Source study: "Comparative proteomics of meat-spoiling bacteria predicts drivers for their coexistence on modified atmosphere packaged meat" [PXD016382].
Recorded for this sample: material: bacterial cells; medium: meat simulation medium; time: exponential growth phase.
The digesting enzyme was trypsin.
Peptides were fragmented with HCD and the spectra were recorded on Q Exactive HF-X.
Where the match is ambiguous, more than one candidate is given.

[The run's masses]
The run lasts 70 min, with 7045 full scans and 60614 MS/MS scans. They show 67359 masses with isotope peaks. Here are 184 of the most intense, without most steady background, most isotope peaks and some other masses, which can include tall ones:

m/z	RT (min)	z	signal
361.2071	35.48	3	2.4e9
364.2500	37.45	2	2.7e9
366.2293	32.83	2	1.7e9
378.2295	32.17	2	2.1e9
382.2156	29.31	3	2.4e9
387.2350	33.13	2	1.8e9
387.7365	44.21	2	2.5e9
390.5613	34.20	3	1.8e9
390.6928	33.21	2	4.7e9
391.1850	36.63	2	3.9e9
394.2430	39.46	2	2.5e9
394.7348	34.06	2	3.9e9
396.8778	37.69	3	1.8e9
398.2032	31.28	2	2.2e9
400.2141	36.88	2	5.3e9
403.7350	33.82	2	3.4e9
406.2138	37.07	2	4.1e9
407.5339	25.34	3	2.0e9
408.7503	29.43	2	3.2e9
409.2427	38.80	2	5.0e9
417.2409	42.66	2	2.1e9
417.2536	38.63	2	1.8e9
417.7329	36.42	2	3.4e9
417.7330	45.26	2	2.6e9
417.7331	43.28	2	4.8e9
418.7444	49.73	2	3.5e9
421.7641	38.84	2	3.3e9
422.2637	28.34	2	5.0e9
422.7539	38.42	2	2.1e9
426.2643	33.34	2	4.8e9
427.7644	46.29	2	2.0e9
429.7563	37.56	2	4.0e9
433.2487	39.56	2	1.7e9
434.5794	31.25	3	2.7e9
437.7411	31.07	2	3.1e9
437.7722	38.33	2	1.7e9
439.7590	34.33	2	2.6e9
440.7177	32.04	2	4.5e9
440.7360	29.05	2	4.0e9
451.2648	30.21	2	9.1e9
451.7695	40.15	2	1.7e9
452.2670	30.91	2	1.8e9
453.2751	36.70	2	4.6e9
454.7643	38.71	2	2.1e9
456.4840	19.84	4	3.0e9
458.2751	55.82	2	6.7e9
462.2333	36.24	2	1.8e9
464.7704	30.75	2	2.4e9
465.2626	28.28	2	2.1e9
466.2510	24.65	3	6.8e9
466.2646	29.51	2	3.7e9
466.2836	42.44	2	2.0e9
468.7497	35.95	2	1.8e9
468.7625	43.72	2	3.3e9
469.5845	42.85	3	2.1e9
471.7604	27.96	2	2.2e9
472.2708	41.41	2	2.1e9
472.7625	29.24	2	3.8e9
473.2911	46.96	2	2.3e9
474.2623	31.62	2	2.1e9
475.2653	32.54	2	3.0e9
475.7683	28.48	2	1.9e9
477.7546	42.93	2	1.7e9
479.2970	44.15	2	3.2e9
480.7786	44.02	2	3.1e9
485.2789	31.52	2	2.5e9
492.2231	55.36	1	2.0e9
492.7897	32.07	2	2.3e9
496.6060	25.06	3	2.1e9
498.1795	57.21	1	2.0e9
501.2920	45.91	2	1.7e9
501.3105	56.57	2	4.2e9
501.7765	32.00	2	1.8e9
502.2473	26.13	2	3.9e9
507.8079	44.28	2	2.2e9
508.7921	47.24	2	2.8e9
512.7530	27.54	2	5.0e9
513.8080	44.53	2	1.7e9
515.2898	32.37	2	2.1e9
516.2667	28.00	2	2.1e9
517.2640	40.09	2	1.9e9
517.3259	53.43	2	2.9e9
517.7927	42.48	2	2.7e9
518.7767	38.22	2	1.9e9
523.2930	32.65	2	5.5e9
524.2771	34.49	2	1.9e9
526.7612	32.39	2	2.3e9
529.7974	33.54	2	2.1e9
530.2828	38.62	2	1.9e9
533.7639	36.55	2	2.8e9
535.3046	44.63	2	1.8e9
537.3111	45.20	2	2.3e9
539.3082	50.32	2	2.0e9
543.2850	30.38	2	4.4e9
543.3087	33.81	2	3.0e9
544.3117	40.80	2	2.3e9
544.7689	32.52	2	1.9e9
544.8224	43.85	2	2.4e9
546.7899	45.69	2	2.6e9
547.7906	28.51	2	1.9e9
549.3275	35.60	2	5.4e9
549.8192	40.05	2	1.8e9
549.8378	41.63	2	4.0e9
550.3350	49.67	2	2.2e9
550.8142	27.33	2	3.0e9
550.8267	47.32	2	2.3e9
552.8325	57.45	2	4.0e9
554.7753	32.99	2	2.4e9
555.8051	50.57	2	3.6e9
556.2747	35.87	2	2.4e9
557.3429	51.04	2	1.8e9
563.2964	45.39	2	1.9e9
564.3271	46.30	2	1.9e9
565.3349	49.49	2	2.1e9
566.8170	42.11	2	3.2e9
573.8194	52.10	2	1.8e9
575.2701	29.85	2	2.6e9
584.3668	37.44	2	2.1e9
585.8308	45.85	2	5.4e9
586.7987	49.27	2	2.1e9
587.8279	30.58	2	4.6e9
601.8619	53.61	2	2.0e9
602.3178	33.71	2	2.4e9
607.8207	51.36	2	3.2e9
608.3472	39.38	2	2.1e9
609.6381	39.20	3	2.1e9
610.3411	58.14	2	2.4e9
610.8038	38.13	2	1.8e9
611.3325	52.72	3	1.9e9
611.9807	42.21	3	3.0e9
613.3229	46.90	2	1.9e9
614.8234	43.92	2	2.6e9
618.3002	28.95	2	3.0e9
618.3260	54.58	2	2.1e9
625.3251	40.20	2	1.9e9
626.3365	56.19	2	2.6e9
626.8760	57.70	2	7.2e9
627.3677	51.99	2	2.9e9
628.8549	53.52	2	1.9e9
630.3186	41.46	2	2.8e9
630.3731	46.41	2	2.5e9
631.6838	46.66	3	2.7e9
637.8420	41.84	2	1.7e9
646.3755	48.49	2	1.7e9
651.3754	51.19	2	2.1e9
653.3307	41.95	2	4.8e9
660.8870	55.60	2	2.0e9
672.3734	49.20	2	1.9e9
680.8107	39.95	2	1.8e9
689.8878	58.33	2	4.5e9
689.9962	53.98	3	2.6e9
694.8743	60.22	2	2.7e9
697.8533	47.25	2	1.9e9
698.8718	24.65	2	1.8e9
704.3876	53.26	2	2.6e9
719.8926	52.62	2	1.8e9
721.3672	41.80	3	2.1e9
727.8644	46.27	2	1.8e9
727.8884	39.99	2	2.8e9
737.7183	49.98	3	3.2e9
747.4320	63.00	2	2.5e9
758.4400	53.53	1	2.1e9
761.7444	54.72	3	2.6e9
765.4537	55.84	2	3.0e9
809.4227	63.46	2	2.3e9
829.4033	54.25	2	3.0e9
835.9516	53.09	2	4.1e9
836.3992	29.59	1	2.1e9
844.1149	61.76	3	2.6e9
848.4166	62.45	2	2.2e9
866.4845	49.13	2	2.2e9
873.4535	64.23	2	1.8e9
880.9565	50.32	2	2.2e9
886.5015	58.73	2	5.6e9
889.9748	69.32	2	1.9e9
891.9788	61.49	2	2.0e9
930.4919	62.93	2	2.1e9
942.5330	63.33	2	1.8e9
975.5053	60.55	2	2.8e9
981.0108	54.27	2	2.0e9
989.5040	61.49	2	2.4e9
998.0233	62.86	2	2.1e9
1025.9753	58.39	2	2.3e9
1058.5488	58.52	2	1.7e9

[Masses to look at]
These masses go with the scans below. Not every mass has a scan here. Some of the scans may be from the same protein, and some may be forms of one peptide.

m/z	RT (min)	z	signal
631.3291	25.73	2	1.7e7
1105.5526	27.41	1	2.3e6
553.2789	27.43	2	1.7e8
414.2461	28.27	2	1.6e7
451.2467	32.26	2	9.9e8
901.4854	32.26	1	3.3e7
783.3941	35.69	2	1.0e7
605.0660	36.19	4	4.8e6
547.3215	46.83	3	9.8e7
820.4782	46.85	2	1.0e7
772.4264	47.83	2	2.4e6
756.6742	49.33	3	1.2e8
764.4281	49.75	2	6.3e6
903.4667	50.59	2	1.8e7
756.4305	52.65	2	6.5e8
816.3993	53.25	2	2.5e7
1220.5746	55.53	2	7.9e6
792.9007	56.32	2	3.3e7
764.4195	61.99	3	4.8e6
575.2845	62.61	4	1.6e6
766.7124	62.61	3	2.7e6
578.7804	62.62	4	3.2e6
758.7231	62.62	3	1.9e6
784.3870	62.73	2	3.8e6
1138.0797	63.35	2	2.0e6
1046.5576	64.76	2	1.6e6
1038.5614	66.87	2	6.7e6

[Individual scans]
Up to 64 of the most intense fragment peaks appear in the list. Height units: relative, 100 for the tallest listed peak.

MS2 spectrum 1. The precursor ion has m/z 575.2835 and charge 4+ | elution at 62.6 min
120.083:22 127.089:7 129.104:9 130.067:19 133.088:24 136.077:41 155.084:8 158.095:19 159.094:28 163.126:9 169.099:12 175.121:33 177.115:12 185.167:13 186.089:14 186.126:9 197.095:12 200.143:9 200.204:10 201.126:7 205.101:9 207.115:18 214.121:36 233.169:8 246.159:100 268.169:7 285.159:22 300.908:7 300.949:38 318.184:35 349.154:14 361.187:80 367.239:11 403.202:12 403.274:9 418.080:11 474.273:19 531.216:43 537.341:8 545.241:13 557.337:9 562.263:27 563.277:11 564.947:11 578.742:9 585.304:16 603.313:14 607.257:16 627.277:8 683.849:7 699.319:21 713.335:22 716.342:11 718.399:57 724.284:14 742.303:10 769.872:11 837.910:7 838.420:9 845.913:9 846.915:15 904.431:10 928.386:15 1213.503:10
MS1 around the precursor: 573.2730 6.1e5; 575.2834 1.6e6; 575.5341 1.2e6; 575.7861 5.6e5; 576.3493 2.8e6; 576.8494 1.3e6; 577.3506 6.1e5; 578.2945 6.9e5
Hits:
1) VNAYNPGIVLTPMWDEIDAR + an aluminium ion in place of three protons (+23.958 Da) (site open)	fairly confident, 90%
Matched peaks: 246.159 is y2+, 361.187 is y3+, 136.077 is imm. Y, 214.121 is b2+, 175.121 is y1+, 159.094 is imm. W, 562.263 is b5+, 285.159 is b3+, 699.319 is b7-NH3+, 474.273 is y4+, 158.095 is y1-NH3+, 585.304 is y5-H2O+, 928.386 is y7+, 603.313 is y5+, 349.154 is internal-NAY, 186.089 is internal-NA, 724.284 is y6-H2O+, 545.241 is b5-NH3+, 197.095 is b2-NH3+, 367.239 is internal-PGIV, 716.342 is b7+, 742.303 is y6+, 186.126 is a2+, 578.742 is y9++, 155.084 is internal-PG, 268.169 is internal-PGI, 127.089 is internal-PG-CO

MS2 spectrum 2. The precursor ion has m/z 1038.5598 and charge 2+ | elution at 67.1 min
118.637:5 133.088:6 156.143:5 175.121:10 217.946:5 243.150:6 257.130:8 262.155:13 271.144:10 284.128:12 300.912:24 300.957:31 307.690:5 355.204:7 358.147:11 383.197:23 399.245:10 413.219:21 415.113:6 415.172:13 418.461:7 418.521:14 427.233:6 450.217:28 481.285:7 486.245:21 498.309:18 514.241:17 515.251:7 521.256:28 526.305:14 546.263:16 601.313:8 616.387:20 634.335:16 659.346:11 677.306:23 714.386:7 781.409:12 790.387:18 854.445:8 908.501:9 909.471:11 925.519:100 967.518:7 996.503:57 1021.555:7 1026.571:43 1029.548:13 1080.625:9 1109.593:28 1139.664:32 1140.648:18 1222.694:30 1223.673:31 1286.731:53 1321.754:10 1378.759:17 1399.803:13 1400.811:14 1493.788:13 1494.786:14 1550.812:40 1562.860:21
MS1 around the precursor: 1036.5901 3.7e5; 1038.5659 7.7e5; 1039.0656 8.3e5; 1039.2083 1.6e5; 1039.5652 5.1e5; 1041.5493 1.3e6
Hits:
1) MPEGVYIFLTPPDLTNLR	confident, 99%
Matched peaks: 925.519 is y8+, 1286.731 is y11+, 1026.571 is y9+, 1139.664 is y10+, 677.306 is b6+, 383.197 is internal-PEGV, 486.245 is a5+, 1562.860 is y13+, 616.387 is y5+, 790.387 is b7+, 514.241 is b5+, 546.263 is internal-PEGVY, 1400.811 is y12+ 13C, 1399.803 is y12+, 1029.548 is precursor-H2O++, 415.172 is b4+, 284.128 is internal-PEG, 659.346 is internal-PEGVYI, 358.147 is b3+, 175.121 is y1+, 908.501 is y8-NH3+, 714.386 is y6-NH3+

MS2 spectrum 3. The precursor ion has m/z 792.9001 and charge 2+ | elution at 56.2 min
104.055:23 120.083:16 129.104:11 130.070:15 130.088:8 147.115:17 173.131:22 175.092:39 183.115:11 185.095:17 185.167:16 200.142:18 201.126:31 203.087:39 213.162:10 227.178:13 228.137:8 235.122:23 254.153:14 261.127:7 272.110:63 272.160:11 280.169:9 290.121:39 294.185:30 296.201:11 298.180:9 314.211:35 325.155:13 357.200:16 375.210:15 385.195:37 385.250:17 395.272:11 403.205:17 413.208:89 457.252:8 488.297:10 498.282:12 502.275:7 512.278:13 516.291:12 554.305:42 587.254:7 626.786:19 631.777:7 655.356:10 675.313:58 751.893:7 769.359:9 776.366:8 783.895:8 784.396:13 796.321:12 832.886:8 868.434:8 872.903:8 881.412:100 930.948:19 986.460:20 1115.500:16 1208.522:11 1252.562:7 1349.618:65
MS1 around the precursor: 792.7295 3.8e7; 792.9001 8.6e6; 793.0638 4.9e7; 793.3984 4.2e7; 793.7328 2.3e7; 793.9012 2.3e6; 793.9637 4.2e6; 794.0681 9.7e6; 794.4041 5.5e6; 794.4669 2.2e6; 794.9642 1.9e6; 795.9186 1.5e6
Hits:
1) QVNFDLVQFAM[Oxidation]EK	fairly confident, 90%
Matched peaks: 104.055 is imm. M, 200.142 is a2+, 147.115 is y1+, 120.083 is imm. F, 325.155 is b3-NH3+, 784.396 is precursor-H2O++ 13C, 769.359 is y6+, 228.137 is b2+, 130.088 is y1-NH3+, 868.434 is y7+, 783.895 is precursor-H2O++, 587.254 is b5-NH3+

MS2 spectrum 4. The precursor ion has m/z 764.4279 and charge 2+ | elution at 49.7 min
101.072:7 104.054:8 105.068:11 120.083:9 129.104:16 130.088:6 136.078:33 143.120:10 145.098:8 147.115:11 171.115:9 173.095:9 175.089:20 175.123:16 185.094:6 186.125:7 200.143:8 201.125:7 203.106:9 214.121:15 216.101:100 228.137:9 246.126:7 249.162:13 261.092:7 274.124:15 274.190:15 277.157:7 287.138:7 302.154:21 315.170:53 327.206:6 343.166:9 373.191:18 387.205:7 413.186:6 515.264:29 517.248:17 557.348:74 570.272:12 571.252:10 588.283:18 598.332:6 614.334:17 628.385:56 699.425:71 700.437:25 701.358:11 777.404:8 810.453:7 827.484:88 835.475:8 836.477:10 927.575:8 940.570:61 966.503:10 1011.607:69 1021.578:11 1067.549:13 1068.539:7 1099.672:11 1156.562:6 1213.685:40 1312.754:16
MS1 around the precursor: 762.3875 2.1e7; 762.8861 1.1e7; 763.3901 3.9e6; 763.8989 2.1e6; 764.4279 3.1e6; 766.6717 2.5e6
Hits:
1) SQVW[Oxidation]ALQAAPTALR	fairly confident, 90%
Matched peaks: 216.101 is b2+, 827.484 is y8+, 557.348 is y5+, 699.425 is y7+, 1011.607 is y10+, 940.570 is y9+, 628.385 is y6+, 315.170 is b3+, 1213.685 is y11+, 515.264 is internal-W[Oxidation]ALQ, 302.154 is internal-VW[Oxidation], 588.283 is b5+, 373.191 is internal-VW[Oxidation]A, 517.248 is b4+, 1312.754 is y12+, 175.123 is y1+, 274.124 is internal-W[Oxidation]A, 570.272 is b5-H2O+, 228.137 is internal-QV, 173.095 is internal-TA, 200.143 is internal-QV-CO, 145.098 is internal-TA-CO, 101.072 is imm. Q, 387.205 is internal-W[Oxidation]AL, 246.126 is internal-W[Oxidation]A-CO, 810.453 is y8-NH3+

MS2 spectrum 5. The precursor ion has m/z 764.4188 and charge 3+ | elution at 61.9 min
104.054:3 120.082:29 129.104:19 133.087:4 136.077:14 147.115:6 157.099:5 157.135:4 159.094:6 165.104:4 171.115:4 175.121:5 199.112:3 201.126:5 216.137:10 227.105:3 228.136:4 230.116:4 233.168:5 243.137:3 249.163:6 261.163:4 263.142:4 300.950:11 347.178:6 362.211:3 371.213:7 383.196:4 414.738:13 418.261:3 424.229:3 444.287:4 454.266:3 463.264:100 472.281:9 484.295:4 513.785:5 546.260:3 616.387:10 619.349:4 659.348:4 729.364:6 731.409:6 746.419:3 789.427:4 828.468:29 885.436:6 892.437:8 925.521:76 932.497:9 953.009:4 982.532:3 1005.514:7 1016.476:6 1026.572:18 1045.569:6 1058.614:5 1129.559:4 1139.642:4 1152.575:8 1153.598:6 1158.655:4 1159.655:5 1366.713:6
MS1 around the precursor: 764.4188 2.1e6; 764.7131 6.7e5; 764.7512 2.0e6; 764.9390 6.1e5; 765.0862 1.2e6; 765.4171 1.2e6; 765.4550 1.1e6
Relative to scan 2, this peptide measures about 215.13 Da heavier. The peaks in common include that scan's y1+, y5+, y8+, y9+ and y10+. Shifted by that mass: scan 2's b5+ to 729.364 (b7+ here), b6+ to 892.437 (b8+ here), b7+ to 1005.514 (b9+ here).
Hits:
1) SKMPEGVYIFLTPPDLTNLR	confident, 99%
Matched peaks: 463.264 is y8++, 925.521 is y8+, 828.468 is y7+, 120.082 is imm. F, 129.104 is internal-GV-CO, 1026.572 is y9+, 136.077 is imm. Y, 414.738 is y7++, 216.137 is b2+, 616.387 is y5+, 1152.575 is b10+, 892.437 is b8+, 1005.514 is b9+, 729.364 is b7+, 347.178 is b3+, 1366.713 is b12+, 731.409 is y6+, 175.121 is y1+, 513.785 is y9++, 233.168 is internal-IF-CO, 157.099 is internal-GV, 261.163 is internal-IF, 1139.642 is y10+, 659.348 is internal-PEGVYI, 263.142 is internal-VY, 383.196 is internal-PEGV, 228.136 is internal-NL, 199.112 is b2-NH3+, 362.211 is internal-FLT, 424.229 is internal-YIF, 104.054 is imm. M, 546.260 is internal-PEGVY, 227.105 is internal-PE, 454.266 is y8-H2O++

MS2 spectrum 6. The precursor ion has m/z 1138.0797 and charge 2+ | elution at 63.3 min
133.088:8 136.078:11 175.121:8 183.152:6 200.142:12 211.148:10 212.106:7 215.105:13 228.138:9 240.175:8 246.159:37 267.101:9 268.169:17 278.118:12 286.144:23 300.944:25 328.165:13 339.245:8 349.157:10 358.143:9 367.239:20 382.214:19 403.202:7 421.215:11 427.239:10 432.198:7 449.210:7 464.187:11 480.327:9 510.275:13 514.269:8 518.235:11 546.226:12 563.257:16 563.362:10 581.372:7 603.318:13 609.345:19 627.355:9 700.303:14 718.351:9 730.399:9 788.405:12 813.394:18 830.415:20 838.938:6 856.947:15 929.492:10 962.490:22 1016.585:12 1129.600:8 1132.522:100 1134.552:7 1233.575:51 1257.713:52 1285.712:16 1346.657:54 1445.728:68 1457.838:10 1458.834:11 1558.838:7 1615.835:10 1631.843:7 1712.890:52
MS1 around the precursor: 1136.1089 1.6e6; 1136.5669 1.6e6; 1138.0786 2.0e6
Compared with scan 1, this peptide measures about 22.96 Da lighter. Shared peaks include scan 1's y1+, y2+ and y5+.
Hits:
1) VN[Deamidated]AYNPGIVLTPMWDEIDAR	confident, 98%
Matched peaks: 1132.522 is y9+, 1445.728 is y12+, 1346.657 is y11+, 1712.890 is y15+, 1233.575 is y10+, 246.159 is y2+, 286.144 is b3+, 367.239 is internal-PGIV, 830.415 is b8+, 382.214 is internal-NPGI, 813.394 is b8-NH3+, 268.169 is internal-PGI, 563.257 is b5+, 856.947 is y15++, 700.303 is b7-NH3+, 603.318 is y5+, 215.105 is b2+, 278.118 is internal-YN, 546.226 is b5-NH3+, 136.078 is imm. Y, 464.187 is internal-N[Deamidated]AYN, 421.215 is a4+, 1615.835 is y14+, 349.157 is internal-AYN, 929.492 is b9+, 718.351 is y6+, 480.327 is internal-PGIVL, 175.121 is y1+, 581.372 is internal-PGIVLT, 449.210 is b4+, 212.106 is internal-NP

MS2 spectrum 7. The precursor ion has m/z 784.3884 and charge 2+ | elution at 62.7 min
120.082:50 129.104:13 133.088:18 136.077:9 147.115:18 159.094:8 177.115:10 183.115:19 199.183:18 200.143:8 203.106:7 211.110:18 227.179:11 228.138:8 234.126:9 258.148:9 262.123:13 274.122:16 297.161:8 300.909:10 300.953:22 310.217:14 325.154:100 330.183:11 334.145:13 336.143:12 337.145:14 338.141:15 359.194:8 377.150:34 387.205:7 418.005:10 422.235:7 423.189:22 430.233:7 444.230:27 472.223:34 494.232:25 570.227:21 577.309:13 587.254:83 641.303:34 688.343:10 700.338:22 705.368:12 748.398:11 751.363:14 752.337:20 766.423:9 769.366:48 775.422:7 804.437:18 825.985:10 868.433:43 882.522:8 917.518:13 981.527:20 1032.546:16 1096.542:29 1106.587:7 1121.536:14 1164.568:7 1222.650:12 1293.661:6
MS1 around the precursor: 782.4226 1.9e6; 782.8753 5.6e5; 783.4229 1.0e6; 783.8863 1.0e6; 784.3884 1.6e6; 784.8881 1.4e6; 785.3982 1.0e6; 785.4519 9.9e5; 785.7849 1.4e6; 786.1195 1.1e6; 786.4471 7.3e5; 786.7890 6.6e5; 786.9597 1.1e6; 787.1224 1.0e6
Against scan 3, this peptide measures about 17.02 Da lighter. Recurring here: that scan's y1+, y6+ and y7+. Shifted by that mass: that scan's b2+ to 211.110.
Hits:
1) [Gln->pyro-Glu]-QVNFDLVQFAM[Oxidation]EK	confident, 99%
Matched peaks: 325.154 is b3+, 587.254 is b5+, 120.082 is imm. F, 769.366 is y6+, 868.433 is y7+, 472.223 is b4+, 641.303 is y5+, 377.150 is internal-NFD, 1096.542 is y9+, 444.230 is a4+, 494.232 is y4+, 700.338 is b6+, 423.189 is y3+, 570.227 is b5-NH3+, 752.337 is y6-NH3+, 981.527 is y8+, 183.115 is a2+, 804.437 is y7-CH4SO+, 211.110 is b2+, 147.115 is y1+, 1032.546 is y9-CH4SO+, 751.363 is y6-H2O+, 129.104 is y1-H2O+, 917.518 is y8-CH4SO+, 262.123 is internal-NF, 705.368 is y6-CH4SO+, 234.126 is internal-NF-CO, 258.148 is y2-H2O+, 228.138 is internal-VQ, 359.194 is y3-CH4SO+, 200.143 is internal-VQ-CO, 297.161 is a3+, 430.233 is y4-CH4SO+, 1293.661 is y11-CH4SO+

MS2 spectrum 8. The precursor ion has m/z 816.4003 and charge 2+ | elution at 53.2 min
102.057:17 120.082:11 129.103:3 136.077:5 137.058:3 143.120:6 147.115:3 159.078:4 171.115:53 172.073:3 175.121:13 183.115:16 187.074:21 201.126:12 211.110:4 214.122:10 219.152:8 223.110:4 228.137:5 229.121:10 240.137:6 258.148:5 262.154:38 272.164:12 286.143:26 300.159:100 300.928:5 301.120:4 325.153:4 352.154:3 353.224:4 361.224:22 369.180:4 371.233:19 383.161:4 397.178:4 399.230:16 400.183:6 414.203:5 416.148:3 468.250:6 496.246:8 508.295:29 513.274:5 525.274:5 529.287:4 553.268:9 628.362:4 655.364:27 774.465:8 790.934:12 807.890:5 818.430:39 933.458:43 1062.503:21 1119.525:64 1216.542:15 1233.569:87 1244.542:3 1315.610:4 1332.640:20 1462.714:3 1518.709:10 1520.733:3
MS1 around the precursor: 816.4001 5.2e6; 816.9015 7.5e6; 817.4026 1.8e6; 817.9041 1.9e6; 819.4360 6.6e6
Hits:
1) IGEVNGEDYFFVSR	confident, 99%
Matched peaks: 300.159 is b3+, 1233.569 is y10+, 1119.525 is y9+, 171.115 is b2+, 933.458 is y7+, 818.430 is y6+, 262.154 is y2+, 508.295 is y4+, 655.364 is y5+, 286.143 is internal-GEV, 361.224 is y3+, 1062.503 is y8+, 187.074 is internal-GE, 1332.640 is y11+, 371.233 is a4+, 102.057 is imm. E, 399.230 is b4+, 1216.542 is y10-NH3+, 175.121 is y1+, 201.126 is internal-EV-CO, 272.164 is a3+, 120.082 is imm. F, 1518.709 is y13+, 229.121 is internal-EV, 214.122 is internal-VN, 553.268 is b6-NH3+, 496.246 is b5-NH3+, 143.120 is a2+, 136.077 is imm. Y, 513.274 is b5+, 807.890 is precursor-NH3++, 159.078 is internal-GE-CO, 211.110 is internal-EV-H2O, 301.120 is internal-NGE, 1315.610 is y11-NH3+, 416.148 is internal-NGED, 172.073 is internal-NG

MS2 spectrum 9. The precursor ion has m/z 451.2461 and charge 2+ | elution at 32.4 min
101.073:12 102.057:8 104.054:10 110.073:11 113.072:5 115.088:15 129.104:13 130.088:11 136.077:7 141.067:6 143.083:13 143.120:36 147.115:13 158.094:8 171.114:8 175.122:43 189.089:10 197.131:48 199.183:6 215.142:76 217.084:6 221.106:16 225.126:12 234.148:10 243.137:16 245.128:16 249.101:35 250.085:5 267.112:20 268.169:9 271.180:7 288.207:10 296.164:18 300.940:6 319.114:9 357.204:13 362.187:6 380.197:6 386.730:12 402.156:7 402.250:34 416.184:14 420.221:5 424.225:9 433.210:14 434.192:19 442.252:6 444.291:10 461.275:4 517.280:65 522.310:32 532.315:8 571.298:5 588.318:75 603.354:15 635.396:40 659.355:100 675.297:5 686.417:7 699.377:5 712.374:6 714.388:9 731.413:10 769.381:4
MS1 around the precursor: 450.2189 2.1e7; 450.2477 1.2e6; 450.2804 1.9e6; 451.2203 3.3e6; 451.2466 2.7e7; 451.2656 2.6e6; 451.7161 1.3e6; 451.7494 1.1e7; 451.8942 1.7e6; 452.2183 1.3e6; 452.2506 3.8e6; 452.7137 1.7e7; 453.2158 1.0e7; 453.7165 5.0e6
Hits:
1) ELAADNIR	confident, 99%
Matched peaks: 659.355 is y6+, 215.142 is a2+, 588.318 is y5+, 517.280 is y4+, 175.122 is y1+, 402.250 is y3+, 296.164 is b3-H2O+, 243.137 is b2+, 115.088 is internal-AA-CO, 143.083 is internal-AA, 225.126 is b2-H2O+, 288.207 is y2+, 158.094 is y1-NH3+, 102.057 is a1+, 271.180 is y2-NH3+
Looks chimeric with: GLQAANISK [z=2] - 147.115 is y1+, 171.114 is b2+, 234.148 is y2+, 461.275 is y4+, 532.315 is y5+, 603.354 is y6+, 731.413 is y7+

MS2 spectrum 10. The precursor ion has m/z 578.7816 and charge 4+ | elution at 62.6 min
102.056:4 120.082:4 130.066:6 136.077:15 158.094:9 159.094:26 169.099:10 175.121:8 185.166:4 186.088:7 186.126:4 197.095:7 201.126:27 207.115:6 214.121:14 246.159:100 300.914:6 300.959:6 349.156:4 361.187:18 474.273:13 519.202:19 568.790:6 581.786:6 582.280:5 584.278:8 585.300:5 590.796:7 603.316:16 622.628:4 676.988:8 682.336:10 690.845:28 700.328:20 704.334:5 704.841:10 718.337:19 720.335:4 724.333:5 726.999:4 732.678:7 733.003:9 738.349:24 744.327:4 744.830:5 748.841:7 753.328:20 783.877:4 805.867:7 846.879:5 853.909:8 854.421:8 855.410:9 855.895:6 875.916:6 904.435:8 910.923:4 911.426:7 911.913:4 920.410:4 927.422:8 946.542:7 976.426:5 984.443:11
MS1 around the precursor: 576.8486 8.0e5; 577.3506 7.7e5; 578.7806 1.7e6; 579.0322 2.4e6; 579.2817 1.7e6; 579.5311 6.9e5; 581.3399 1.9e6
Hits:
1) VNAYNPGIVLTPMWDEIDAR, carrying a calcium ion in place of two protons (+37.947 Da) at an undetermined site	tentative, 40%
Matched peaks: 246.159 is y2+, 159.094 is imm. W, 361.187 is y3+, 603.316 is y5+, 136.077 is imm. Y, 214.121 is b2+, 474.273 is y4+, 158.094 is y1-NH3+, 175.121 is y1+, 197.095 is b2-NH3+, 875.916 is y15++, 585.300 is y5-H2O+, 349.156 is internal-NAY, 186.126 is a2+, 102.056 is imm. E

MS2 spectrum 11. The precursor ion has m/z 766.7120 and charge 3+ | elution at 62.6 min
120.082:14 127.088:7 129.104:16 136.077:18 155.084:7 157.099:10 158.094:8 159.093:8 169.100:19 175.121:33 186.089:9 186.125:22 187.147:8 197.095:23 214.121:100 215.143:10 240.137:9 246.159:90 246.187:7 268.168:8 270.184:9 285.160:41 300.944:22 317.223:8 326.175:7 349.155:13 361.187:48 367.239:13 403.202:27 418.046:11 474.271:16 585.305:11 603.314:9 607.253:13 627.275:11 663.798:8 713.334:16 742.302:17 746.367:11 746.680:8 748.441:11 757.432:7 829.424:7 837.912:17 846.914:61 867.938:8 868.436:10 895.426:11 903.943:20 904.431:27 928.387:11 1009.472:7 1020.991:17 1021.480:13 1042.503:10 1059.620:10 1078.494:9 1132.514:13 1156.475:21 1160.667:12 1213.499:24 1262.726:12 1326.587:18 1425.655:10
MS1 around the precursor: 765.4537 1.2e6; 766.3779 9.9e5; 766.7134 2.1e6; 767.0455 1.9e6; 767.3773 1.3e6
Same neutral mass as scan 1, in a different charge state and at about the same time. A modification may sit on another residue here, which would move the fragments between the two sites. Shared peaks include that scan's b2+, b3+, y1+, y2+, y3+, y4+, y6+ and y7+.
Hits:
1) VNAYNPGIVLTPMWDEIDAR plus an aluminium ion in place of three protons (+23.958 Da), site not determined	fairly confident, 90%
Matched peaks: 214.121 is b2+, 246.159 is y2+, 361.187 is y3+, 285.160 is b3+, 175.121 is y1+, 197.095 is b2-NH3+, 186.125 is a2+, 1156.475 is y9+, 136.077 is imm. Y, 742.302 is y6+, 474.271 is y4+, 367.239 is internal-PGIV, 349.155 is internal-NAY, 627.275 is y5+, 928.387 is y7+, 215.143 is internal-LT, 186.089 is internal-NA, 270.184 is internal-GIV, 268.168 is internal-PGI, 159.093 is imm. W, 187.147 is internal-LT-CO, 158.094 is y1-NH3+, 829.424 is b8+, 127.088 is internal-PG-CO, 155.084 is internal-PG

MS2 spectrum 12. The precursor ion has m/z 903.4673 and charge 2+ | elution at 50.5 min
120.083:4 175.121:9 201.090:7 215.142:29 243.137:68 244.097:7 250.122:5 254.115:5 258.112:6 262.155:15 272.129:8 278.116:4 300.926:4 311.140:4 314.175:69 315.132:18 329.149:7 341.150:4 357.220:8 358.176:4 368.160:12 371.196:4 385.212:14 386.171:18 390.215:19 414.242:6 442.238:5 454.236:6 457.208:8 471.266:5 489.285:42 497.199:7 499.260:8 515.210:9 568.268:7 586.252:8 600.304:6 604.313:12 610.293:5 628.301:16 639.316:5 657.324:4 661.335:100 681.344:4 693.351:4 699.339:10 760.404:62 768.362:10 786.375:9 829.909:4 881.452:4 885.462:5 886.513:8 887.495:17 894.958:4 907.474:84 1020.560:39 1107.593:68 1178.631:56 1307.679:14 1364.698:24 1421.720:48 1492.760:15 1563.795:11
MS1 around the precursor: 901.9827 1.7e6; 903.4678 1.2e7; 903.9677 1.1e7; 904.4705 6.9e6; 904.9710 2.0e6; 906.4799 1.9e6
Hits:
1) IEAAGGEASLFVGDVQSR	confident, 99%
Matched peaks: 661.335 is y6+, 907.474 is y8+, 314.175 is b3+, 1107.593 is y10+, 243.137 is b2+, 760.404 is y7+, 1178.631 is y11+, 1421.720 is y14+, 489.285 is y4+, 1020.560 is y9+, 215.142 is a2+, 1364.698 is y13+, 390.215 is y3+, 315.132 is internal-AGGE, 628.301 is b7+, 262.155 is y2+, 1492.760 is y15+, 1307.679 is y12+, 385.212 is b4+, 604.313 is y5+, 1563.795 is y16+, 699.339 is b8+, 768.362 is b9-H2O+, 175.121 is y1+, 786.375 is b9+, 499.260 is b6+, 357.220 is a4+, 272.129 is internal-EAA, 244.097 is internal-GGE, 201.090 is internal-EA, 329.149 is internal-EAAG, 414.242 is a5+, 600.304 is a7+, 258.112 is internal-GEA, 610.293 is b7-H2O+, 471.266 is a6+, 442.238 is b5+, 254.115 is internal-EAA-H2O, 881.452 is b10-H2O+, 894.958 is precursor-NH3++, 371.196 is internal-VGDV, 120.083 is imm. F

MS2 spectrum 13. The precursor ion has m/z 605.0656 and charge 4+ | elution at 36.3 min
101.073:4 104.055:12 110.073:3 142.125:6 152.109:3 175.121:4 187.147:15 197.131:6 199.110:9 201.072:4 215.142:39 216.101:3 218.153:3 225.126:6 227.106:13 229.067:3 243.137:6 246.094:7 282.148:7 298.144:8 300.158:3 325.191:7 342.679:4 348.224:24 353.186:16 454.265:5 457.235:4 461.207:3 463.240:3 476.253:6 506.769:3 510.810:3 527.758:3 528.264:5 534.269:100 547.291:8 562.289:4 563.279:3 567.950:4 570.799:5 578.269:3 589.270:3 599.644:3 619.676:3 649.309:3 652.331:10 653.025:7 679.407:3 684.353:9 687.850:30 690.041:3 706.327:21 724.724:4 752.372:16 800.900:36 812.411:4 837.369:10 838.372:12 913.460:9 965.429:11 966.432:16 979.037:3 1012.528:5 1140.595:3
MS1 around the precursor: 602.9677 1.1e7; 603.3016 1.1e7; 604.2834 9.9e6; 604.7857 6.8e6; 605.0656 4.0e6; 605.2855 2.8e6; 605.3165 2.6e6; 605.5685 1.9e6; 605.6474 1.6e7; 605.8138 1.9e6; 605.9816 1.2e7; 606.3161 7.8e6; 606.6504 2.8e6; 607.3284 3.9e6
Hits:
1) MNSQTNQQQSHLLPDGRPIPR	fairly confident, 90%
Matched peaks: 348.224 is y6++, 104.055 is imm. M, 246.094 is b2+, 653.025 is y17+++, 454.265 is y8++, 175.121 is y1+, 724.724 is y19+++, 101.073 is imm. Q, 510.810 is y9++, 229.067 is b2-NH3+, 110.073 is imm. H, 979.037 is y17++

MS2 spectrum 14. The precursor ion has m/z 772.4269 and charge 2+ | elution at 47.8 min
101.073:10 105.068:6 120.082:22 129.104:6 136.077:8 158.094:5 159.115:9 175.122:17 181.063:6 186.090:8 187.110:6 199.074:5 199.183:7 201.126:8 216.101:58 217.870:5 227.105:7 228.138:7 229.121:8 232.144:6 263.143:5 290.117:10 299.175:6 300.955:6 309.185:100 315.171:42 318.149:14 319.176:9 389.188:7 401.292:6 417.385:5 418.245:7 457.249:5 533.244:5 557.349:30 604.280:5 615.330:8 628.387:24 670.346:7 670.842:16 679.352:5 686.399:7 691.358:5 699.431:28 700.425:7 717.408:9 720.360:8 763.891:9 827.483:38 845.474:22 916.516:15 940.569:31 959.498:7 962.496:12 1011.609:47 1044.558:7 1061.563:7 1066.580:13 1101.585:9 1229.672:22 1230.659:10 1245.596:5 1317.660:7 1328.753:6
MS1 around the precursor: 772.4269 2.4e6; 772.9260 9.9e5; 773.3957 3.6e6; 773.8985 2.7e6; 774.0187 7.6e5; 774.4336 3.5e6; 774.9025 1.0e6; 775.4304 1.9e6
Relative to scan 4, the neutral mass is about 16.00 Da heavier. Shared peaks include scan 4's b3+, y1+, y5+, y6+, y7+, y8+, y9+ and y10+. Shifted by that mass: that scan's b4+ to 533.244, b5+ to 604.280, y11+ to 1229.672, y12+ to 1328.753.
Hits:
1) SQVW[Dioxidation]ALQAAPTALR	fairly confident, 90%
Matched peaks: 216.101 is b2+, 1011.609 is y10+, 315.171 is b3+, 827.483 is y8+, 940.569 is y9+, 557.349 is y5+, 699.431 is y7+, 628.387 is y6+, 1229.672 is y11+, 175.122 is y1+, 318.149 is internal-VW[Dioxidation], 290.117 is internal-W[Dioxidation]A, 101.073 is imm. Q, 228.138 is internal-QV, 389.188 is internal-VW[Dioxidation]A, 1328.753 is y12+, 158.094 is y1-NH3+, 533.244 is b4+, 199.074 is b2-NH3+, 604.280 is b5+

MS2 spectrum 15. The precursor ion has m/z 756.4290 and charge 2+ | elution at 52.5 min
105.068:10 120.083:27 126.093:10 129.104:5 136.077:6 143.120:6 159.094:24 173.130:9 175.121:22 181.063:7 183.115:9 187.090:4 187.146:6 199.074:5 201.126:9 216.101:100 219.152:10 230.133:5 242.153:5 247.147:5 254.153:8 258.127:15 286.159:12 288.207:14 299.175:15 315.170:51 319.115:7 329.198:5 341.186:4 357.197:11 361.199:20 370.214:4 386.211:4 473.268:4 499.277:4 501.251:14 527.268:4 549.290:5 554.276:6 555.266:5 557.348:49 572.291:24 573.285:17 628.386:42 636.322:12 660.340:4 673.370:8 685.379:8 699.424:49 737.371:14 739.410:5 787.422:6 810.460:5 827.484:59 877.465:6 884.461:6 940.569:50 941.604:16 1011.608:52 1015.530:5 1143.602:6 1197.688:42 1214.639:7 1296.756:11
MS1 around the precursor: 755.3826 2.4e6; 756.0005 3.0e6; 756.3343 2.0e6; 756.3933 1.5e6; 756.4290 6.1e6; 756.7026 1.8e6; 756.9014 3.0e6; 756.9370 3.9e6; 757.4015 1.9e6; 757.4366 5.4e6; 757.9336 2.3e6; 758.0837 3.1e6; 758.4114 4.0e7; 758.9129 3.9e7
Relative to scan 4, this peptide measures about 16.00 Da lighter. Recurring here: that scan's b3+, y1+, y5+, y6+, y7+, y8+, y9+ and y10+. Shifted by that mass: that scan's b4+ to 501.251, b5+ to 572.291, y11+ to 1197.688, y12+ to 1296.756.
Hits:
1) SQVWALQAAPTALR	confident, 99%
Matched peaks: 216.101 is b2+, 827.484 is y8+, 1011.608 is y10+, 315.170 is b3+, 940.569 is y9+, 557.348 is y5+, 699.424 is y7+, 1197.688 is y11+, 628.386 is y6+, 572.291 is b5+, 159.094 is imm. W, 175.121 is y1+, 258.127 is internal-WA, 288.207 is y2+, 501.251 is b4+, 286.159 is internal-VW, 357.197 is internal-VWA, 1296.756 is y12+, 685.379 is b6+, 554.276 is b5-H2O+, 810.460 is y8-NH3+, 555.266 is b5-NH3+, 242.153 is internal-LQ, 230.133 is internal-WA-CO, 199.074 is b2-NH3+, 341.186 is internal-AAPT

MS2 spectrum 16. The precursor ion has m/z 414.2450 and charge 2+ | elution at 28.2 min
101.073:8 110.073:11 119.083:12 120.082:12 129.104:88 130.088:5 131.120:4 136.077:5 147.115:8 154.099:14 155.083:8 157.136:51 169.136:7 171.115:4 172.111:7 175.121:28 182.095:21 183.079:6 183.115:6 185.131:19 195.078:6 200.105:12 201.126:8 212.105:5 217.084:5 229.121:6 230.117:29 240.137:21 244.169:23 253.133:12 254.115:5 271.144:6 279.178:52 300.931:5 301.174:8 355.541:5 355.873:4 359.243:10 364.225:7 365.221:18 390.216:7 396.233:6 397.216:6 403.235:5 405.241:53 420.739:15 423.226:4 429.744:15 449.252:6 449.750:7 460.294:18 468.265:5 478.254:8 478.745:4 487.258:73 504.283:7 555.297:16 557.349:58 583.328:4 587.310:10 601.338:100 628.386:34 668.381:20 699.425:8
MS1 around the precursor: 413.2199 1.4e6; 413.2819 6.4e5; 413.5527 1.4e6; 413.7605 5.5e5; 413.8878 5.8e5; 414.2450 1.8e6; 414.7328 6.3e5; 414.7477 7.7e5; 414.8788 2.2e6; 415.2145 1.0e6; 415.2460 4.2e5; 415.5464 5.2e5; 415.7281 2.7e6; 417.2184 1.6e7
Compared with scan 15, the neutral mass is about 684.37 Da lighter. The peaks in common include scan 15's y1+, y5+, y6+ and y7+.
Hits:
1) QAAPTALR	confident, 99%
Matched peaks: 557.349 is y5+, 405.241 is precursor-H2O++, 279.178 is y5++, 628.386 is y6+, 175.121 is y1+, 240.137 is internal-AAP, 182.095 is b2-H2O+, 460.294 is y4+, 253.133 is b3-H2O+, 200.105 is b2+, 359.243 is y3+, 699.425 is y7+, 101.073 is a1+, 172.111 is a2+, 271.144 is b3+, 183.079 is b2-NH3+, 254.115 is b3-NH3+

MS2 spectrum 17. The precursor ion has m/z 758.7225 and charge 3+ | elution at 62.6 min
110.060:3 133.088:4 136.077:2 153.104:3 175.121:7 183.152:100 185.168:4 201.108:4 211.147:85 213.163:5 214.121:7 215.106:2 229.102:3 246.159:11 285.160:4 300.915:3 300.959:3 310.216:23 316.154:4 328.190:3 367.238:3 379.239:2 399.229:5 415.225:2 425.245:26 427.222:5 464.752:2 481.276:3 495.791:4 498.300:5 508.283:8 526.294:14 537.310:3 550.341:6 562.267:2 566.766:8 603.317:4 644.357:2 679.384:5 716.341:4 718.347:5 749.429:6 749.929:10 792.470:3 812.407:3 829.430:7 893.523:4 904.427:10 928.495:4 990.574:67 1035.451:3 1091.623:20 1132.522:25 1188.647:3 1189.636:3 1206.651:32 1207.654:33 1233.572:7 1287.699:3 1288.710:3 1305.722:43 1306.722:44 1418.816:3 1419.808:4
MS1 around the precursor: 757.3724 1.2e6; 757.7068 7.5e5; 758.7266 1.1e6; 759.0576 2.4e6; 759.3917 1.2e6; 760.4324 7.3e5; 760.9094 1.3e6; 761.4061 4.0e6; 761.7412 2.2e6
Compared with scan 6, this peptide measures about 1.00 Da lighter. The peaks in common include scan 6's y1+, y2+, y5+, y6+, y9+ and y10+. Shifted by that mass: that scan's b5+ to 562.267, b8+ to 829.430, b9+ to 928.495.
Hits:
1) VNAYNPGIVLTPMWDEIDAR	confident, 99%
Matched peaks: 1132.522 is y9+, 246.159 is y2+, 904.427 is y7+, 566.766 is y9++, 214.121 is b2+, 829.430 is b8+, 175.121 is y1+, 1233.572 is y10+, 718.347 is y6+, 285.160 is b3+, 928.495 is b9+, 716.341 is b7+, 603.317 is y5+, 812.407 is b8-NH3+, 562.267 is b5+, 136.077 is imm. Y

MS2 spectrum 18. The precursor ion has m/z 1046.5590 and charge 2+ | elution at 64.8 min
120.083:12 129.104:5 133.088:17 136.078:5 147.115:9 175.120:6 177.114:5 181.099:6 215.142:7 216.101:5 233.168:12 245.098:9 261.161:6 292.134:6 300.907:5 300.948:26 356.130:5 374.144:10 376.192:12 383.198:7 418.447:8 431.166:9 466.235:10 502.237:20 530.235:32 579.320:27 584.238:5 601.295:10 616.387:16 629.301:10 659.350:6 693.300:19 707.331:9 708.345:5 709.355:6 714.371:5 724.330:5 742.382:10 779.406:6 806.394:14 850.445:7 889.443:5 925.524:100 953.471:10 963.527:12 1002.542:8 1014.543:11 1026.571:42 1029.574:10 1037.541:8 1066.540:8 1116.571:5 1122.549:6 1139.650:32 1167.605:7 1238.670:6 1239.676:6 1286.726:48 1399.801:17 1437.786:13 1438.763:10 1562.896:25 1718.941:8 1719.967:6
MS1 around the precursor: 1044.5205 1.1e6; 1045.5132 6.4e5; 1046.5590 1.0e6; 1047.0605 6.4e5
Against scan 2, the neutral mass is about 16.00 Da heavier. Recurring here: scan 2's y1+, y5+, y8+, y9+, y10+, y11+ and y12+. Moved by the same mass: scan 2's b3+ to 374.144, b4+ to 431.166, b5+ to 530.235, b6+ to 693.300, b7+ to 806.394.
Hits:
1) M[Oxidation]PEGVYIFLTPPDLTNLR	confident, 99%
Matched peaks: 925.524 is y8+, 1286.726 is y11+, 1026.571 is y9+, 530.235 is b5+, 1139.650 is y10+, 1562.896 is y13+, 502.237 is a5+, 693.300 is b6+, 1399.801 is y12+, 616.387 is y5+, 806.394 is b7+, 233.168 is internal-IF-CO, 120.083 is imm. F, 374.144 is b3+, 466.235 is b5-CH4SO+, 742.382 is b7-CH4SO+, 629.301 is b6-CH4SO+, 245.098 is b2+, 431.166 is b4+, 1066.540 is b9+, 1037.541 is precursor-H2O++, 1002.542 is b9-CH4SO+, 1167.605 is b10+, 215.142 is internal-LT, 383.198 is internal-PEGV, 261.161 is internal-IF, 175.120 is y1+, 659.350 is internal-PEGVYI, 181.099 is b2-CH4SO+, 356.130 is b3-H2O+, 136.078 is imm. Y, 216.101 is internal-TN

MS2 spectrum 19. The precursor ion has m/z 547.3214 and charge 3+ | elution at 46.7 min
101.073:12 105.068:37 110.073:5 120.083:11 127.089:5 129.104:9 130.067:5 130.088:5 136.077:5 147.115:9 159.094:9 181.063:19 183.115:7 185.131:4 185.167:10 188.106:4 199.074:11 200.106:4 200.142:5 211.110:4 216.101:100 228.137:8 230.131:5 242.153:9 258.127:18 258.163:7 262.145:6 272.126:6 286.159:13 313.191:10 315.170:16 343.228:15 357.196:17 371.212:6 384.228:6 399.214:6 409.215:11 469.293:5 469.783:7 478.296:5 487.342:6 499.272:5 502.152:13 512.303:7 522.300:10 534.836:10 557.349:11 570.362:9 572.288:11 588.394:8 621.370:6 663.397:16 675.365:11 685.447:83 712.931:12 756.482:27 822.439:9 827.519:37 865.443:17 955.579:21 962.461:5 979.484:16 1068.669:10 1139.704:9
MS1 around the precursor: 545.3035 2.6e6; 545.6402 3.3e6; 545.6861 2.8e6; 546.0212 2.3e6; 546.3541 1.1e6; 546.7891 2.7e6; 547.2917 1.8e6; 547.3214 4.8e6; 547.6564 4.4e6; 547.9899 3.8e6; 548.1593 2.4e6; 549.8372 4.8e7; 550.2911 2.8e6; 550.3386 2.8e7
Compared with scan 15, the neutral mass is about 128.10 Da heavier. Shared peaks include scan 15's b2+, b3+ and b5+. Moved by the same mass: that scan's y5+ to 685.447 (y6+ here), y6+ to 756.482 (y7+ here), y7+ to 827.519 (y8+ here), y8+ to 955.579 (y9+ here), y9+ to 1068.669 (y10+ here).
Hits:
1) SQVWALQAAPTALRK	confident, 99%
Matched peaks: 216.101 is b2+, 685.447 is y6+, 827.519 is y8+, 756.482 is y7+, 955.579 is y9+, 258.127 is internal-WA, 357.196 is internal-VWA, 663.397 is y12++, 315.170 is b3+, 343.228 is y6++, 286.159 is internal-VW, 712.931 is y13++, 101.073 is imm. Q, 199.074 is b2-NH3+, 572.288 is b5+, 1068.669 is y10+, 534.836 is y10++, 313.191 is internal-ALQ, 129.104 is y1-H2O+, 159.094 is imm. W, 242.153 is internal-LQ, 147.115 is y1+, 1139.704 is y11+, 588.394 is y5+, 469.783 is y9-NH3++, 258.163 is internal-VW-CO, 384.228 is internal-ALQA, 371.212 is internal-WAL, 487.342 is y4+, 230.131 is internal-WA-CO, 499.272 is internal-WALQ, 478.296 is y9++, 130.088 is y1-NH3+, 469.293 is y9-H2O++, 200.142 is y3-NH3++, 188.106 is a2+, 200.106 is internal-QA, 185.131 is internal-AL
Looks chimeric with: INDEVLFDK [z=2] - 228.137 is b2+, 262.145 is y2+, 409.215 is y3+, 522.300 is y4+, 621.370 is y5+, 865.443 is y7+, 979.484 is y8+

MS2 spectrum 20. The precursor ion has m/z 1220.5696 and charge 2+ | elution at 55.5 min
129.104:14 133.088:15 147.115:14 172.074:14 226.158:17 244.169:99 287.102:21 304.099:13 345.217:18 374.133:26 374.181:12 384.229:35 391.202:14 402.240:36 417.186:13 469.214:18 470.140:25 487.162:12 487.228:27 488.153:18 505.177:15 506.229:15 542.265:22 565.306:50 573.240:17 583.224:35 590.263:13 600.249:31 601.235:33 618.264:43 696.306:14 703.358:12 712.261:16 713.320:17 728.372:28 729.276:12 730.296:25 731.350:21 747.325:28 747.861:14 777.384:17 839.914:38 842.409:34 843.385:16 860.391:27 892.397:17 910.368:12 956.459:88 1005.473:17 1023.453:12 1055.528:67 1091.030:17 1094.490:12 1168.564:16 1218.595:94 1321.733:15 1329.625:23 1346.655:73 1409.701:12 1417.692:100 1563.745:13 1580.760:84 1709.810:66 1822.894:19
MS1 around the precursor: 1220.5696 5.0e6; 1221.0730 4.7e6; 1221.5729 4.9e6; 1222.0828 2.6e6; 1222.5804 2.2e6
Hits:
1) ISNGDMLEYAQYVNNYYGTPK	fairly confident, 90%
Matched peaks: 1417.692 is y12+, 244.169 is y2+, 1218.595 is y10+, 956.459 is y8+, 1580.760 is y13+, 1346.655 is y11+, 1055.528 is y9+, 1709.810 is y14+, 565.306 is y5+, 618.264 is b6+, 402.240 is y4+, 384.229 is y4-H2O+, 842.409 is y7+, 601.235 is b6-NH3+, 600.249 is b6-H2O+, 728.372 is y6+, 860.391 is b8+, 374.133 is internal-SNGD, 1329.625 is y11-NH3+, 287.102 is internal-NGD, 731.350 is b7+, 1822.894 is y15+, 469.214 is b5-H2O+, 345.217 is y3+, 226.158 is y2-H2O+, 129.104 is y1-H2O+, 147.115 is y1+, 172.074 is internal-NG, 391.202 is internal-QYV, 304.099 is internal-GDM, 1563.745 is y13-NH3+, 417.186 is internal-GDML, 374.181 is internal-MLE, 1023.453 is b9+, 703.358 is a7+, 1094.490 is b10+

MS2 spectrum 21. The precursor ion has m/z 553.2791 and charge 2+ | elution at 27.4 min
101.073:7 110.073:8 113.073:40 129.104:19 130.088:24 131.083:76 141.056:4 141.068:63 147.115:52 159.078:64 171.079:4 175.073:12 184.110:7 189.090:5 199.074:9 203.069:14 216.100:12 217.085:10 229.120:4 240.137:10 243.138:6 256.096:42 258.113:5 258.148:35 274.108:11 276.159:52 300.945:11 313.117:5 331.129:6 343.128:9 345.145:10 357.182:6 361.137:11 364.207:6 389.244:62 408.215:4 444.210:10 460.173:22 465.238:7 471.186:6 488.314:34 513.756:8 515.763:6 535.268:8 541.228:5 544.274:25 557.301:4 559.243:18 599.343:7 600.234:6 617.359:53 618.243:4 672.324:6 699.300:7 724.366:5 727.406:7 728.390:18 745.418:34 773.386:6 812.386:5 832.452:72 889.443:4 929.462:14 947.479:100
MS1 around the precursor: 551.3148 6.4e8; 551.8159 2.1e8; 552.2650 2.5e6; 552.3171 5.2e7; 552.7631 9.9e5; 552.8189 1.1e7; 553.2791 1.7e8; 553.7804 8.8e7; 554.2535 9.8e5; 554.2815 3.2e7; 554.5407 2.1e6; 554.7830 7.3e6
Hits:
1) GTDSQEVIEK	confident, 99%
Matched peaks: 947.479 is y8+, 131.083 is a2+, 832.452 is y7+, 159.078 is b2+, 141.068 is b2-H2O+, 389.244 is y3+, 617.359 is y5+, 276.159 is y2+, 147.115 is y1+, 256.096 is b3-H2O+, 258.148 is y2-H2O+, 488.314 is y4+, 745.418 is y6+, 544.274 is precursor-H2O++, 130.088 is y1-NH3+, 460.173 is internal-DSQE, 129.104 is y1-H2O+, 728.390 is y6-NH3+, 203.069 is internal-DS, 929.462 is y8-H2O+, 216.100 is internal-SQ, 175.073 is internal-DS-CO, 274.108 is b3+, 361.137 is b4+, 217.085 is internal-TD, 345.145 is internal-SQE, 343.128 is b4-H2O+, 199.074 is internal-TD-H2O, 465.238 is y8-H2O++, 727.406 is y6-H2O+, 599.343 is y5-H2O+, 699.300 is b7-H2O+, 101.073 is imm. Q, 600.234 is b6-H2O+, 364.207 is y6-H2O++, 357.182 is internal-QEV, 515.763 is y9-H2O++, 471.186 is b5-H2O+, 331.129 is internal-DSQ, 243.138 is internal-IE, 258.113 is internal-QE, 812.386 is b8-H2O+, 313.117 is internal-DSQ-H2O, 189.090 is internal-TD-CO, 229.120 is internal-EV, 618.243 is b6+, 408.215 is y7-NH3++

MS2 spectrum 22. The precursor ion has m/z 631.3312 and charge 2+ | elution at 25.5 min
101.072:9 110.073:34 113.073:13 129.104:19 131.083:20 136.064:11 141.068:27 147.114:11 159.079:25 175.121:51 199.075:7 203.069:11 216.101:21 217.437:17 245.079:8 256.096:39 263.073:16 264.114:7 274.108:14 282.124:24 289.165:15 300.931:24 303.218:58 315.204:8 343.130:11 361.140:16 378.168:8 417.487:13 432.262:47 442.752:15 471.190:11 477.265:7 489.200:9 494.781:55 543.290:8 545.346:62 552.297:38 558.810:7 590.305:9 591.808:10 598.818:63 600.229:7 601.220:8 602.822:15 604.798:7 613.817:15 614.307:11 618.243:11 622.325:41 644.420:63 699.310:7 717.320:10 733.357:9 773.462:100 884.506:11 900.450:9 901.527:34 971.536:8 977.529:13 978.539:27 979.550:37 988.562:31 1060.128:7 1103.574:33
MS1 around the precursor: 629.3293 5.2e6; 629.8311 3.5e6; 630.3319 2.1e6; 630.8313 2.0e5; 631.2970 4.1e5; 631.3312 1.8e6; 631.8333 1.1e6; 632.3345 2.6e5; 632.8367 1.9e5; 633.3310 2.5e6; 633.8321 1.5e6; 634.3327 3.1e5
Compared with scan 21, the neutral mass is about 156.10 Da heavier. The peaks in common include scan 21's b2+, b3+, b4+ and b6+. Moved by the same mass: scan 21's y1+ to 303.218 (y2+ here), y2+ to 432.262 (y3+ here), y3+ to 545.346 (y4+ here), y4+ to 644.420 (y5+ here), y5+ to 773.462 (y6+ here).
Hits:
1) GTDSQEVIEKR	confident, 99%
Matched peaks: 773.462 is y6+, 644.420 is y5+, 545.346 is y4+, 303.218 is y2+, 494.781 is y8++, 175.121 is y1+, 432.262 is y3+, 622.325 is precursor-H2O++, 256.096 is b3-H2O+, 552.297 is y9++, 901.527 is y7+, 1103.574 is y9+, 988.562 is y8+, 141.068 is b2-H2O+, 159.079 is b2+, 216.101 is internal-SQ, 131.083 is a2+, 361.140 is b4+, 442.752 is y7-NH3++, 602.822 is y10++, 274.108 is b3+, 884.506 is y7-NH3+, 203.069 is internal-DS, 471.190 is b5-H2O+, 343.130 is b4-H2O+, 618.243 is b6+, 717.320 is b7+, 101.072 is imm. Q, 489.200 is b5+, 601.220 is b6-NH3+, 543.290 is y9-H2O++, 971.536 is y8-NH3+, 699.310 is b7-H2O+, 600.229 is b6-H2O+

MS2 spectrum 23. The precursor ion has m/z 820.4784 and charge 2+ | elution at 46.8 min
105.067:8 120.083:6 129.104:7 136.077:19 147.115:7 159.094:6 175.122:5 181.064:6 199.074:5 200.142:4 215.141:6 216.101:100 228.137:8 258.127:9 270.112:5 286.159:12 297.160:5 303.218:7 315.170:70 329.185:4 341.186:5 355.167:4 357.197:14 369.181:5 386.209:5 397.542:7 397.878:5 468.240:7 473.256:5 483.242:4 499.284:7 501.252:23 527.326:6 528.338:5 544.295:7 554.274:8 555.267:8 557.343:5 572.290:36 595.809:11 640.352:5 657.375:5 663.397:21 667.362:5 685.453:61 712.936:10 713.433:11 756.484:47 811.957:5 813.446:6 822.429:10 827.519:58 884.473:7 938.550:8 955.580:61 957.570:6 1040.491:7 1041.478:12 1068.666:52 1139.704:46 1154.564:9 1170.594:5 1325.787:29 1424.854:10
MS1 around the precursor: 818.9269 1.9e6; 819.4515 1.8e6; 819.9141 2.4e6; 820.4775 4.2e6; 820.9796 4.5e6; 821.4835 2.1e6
Same neutral mass as scan 19, at another charge and at about the same time. Recurring here: that scan's y1+, y7+, y8+, y9+, y10+, y11+, y12++ and y13++.
Hits:
1) SQVWALQAAPTALRK	confident, 99%
Matched peaks: 216.101 is b2+, 315.170 is b3+, 955.580 is y9+, 827.519 is y8+, 1068.666 is y10+, 756.484 is y7+, 1139.704 is y11+, 572.290 is b5+, 1325.787 is y12+, 501.252 is b4+, 663.397 is y12++, 357.197 is internal-VWA, 286.159 is internal-VW, 713.433 is y13++ 13C, 712.936 is y13++, 1424.854 is y13+, 258.127 is internal-WA, 554.274 is b5-H2O+, 938.550 is y9-NH3+, 228.137 is internal-QV, 555.267 is b5-NH3+, 884.473 is b8+, 303.218 is y2+, 147.115 is y1+, 129.104 is y1-H2O+, 544.295 is a5+, 159.094 is imm. W, 667.362 is b6-H2O+, 473.256 is a4+, 297.160 is b3-H2O+, 341.186 is internal-AAPT, 811.957 is precursor-NH3++, 199.074 is b2-NH3+, 200.142 is internal-QV-CO, 483.242 is b4-H2O+

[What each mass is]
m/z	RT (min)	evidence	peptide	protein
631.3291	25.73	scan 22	GTDSQEVIEKR	gmk
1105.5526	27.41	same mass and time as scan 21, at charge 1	GTDSQEVIEK	gmk
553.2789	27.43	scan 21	GTDSQEVIEK	gmk
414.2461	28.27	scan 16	QAAPTALR	2,3-butanediol dehydrogenase, S-alcohol forming, (S)-acetoin-specific (A0A9Q3XTX1)
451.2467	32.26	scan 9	ELAADNIR	2,3-butanediol dehydrogenase, S-alcohol forming, (S)-acetoin-specific (A0A9Q3XTX1)
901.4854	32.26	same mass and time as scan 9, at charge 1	ELAADNIR	2,3-butanediol dehydrogenase, S-alcohol forming, (S)-acetoin-specific (A0A9Q3XTX1)
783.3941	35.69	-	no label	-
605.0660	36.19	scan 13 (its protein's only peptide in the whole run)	MNSQTNQQQSHLLPDGRPIPR	Integral membrane protein (A0A9Q3XSM8) (rests on one peptide)
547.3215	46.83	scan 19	SQVWALQAAPTALRK	2,3-butanediol dehydrogenase, S-alcohol forming, (S)-acetoin-specific (A0A9Q3XTX1)
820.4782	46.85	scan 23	SQVWALQAAPTALRK	2,3-butanediol dehydrogenase, S-alcohol forming, (S)-acetoin-specific (A0A9Q3XTX1)
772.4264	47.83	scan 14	SQVW[Dioxidation]ALQAAPTALR	2,3-butanediol dehydrogenase, S-alcohol forming, (S)-acetoin-specific (A0A9Q3XTX1)
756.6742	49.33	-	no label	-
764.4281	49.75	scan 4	SQVW[Oxidation]ALQAAPTALR	2,3-butanediol dehydrogenase, S-alcohol forming, (S)-acetoin-specific (A0A9Q3XTX1)
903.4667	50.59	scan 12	IEAAGGEASLFVGDVQSR	2,3-butanediol dehydrogenase, S-alcohol forming, (S)-acetoin-specific (A0A9Q3XTX1)
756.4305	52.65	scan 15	SQVWALQAAPTALR	2,3-butanediol dehydrogenase, S-alcohol forming, (S)-acetoin-specific (A0A9Q3XTX1)
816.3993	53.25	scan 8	IGEVNGEDYFFVSR	gmk
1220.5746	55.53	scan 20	ISNGDMLEYAQYVNNYYGTPK	gmk
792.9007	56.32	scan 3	QVNFDLVQFAM[Oxidation]EK	2,3-butanediol dehydrogenase, S-alcohol forming, (S)-acetoin-specific (A0A9Q3XTX1)
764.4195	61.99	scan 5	SKMPEGVYIFLTPPDLTNLR	gmk
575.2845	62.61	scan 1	VNAYNPGIVLTPMWDEIDAR with an aluminium ion in place of three protons (+23.958 Da) (unlocalised)	2,3-butanediol dehydrogenase, S-alcohol forming, (S)-acetoin-specific (A0A9Q3XTX1)
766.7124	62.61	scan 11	VNAYNPGIVLTPMWDEIDAR with an aluminium ion in place of three protons (+23.958 Da); the site is not settled	2,3-butanediol dehydrogenase, S-alcohol forming, (S)-acetoin-specific (A0A9Q3XTX1)
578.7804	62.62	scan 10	VNAYNPGIVLTPMWDEIDAR plus a calcium ion in place of two protons (+37.947 Da), site not determined (only a guess)	2,3-butanediol dehydrogenase, S-alcohol forming, (S)-acetoin-specific (A0A9Q3XTX1), if the peptide is right
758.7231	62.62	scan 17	VNAYNPGIVLTPMWDEIDAR	2,3-butanediol dehydrogenase, S-alcohol forming, (S)-acetoin-specific (A0A9Q3XTX1)
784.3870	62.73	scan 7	[Gln->pyro-Glu]-QVNFDLVQFAM[Oxidation]EK	2,3-butanediol dehydrogenase, S-alcohol forming, (S)-acetoin-specific (A0A9Q3XTX1)
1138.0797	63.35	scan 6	VN[Deamidated]AYNPGIVLTPMWDEIDAR	2,3-butanediol dehydrogenase, S-alcohol forming, (S)-acetoin-specific (A0A9Q3XTX1)
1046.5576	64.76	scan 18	M[Oxidation]PEGVYIFLTPPDLTNLR	gmk
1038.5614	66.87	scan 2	MPEGVYIFLTPPDLTNLR	gmk

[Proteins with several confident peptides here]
- Scans 1, 3, 4, 6, 7, 9, 11, 12, 14, 15, 16, 17, 19 and 23: 7 peptides of 2,3-butanediol dehydrogenase, S-alcohol forming, (S)-acetoin-specific (C122C_1920, A0A9Q3XTX1). These scans cover residues 47-77, 114-128 and 171-198 of its 258 residues. Scan 10 may belong here too.
- Scans 2, 5, 8, 18, 20, 21 and 22: 6 peptides of Guanylate kinase (gmk, A0ABP2B8F2). These scans cover residues 47-60, 67-87, 114-133 and 140-150 of its 199 residues.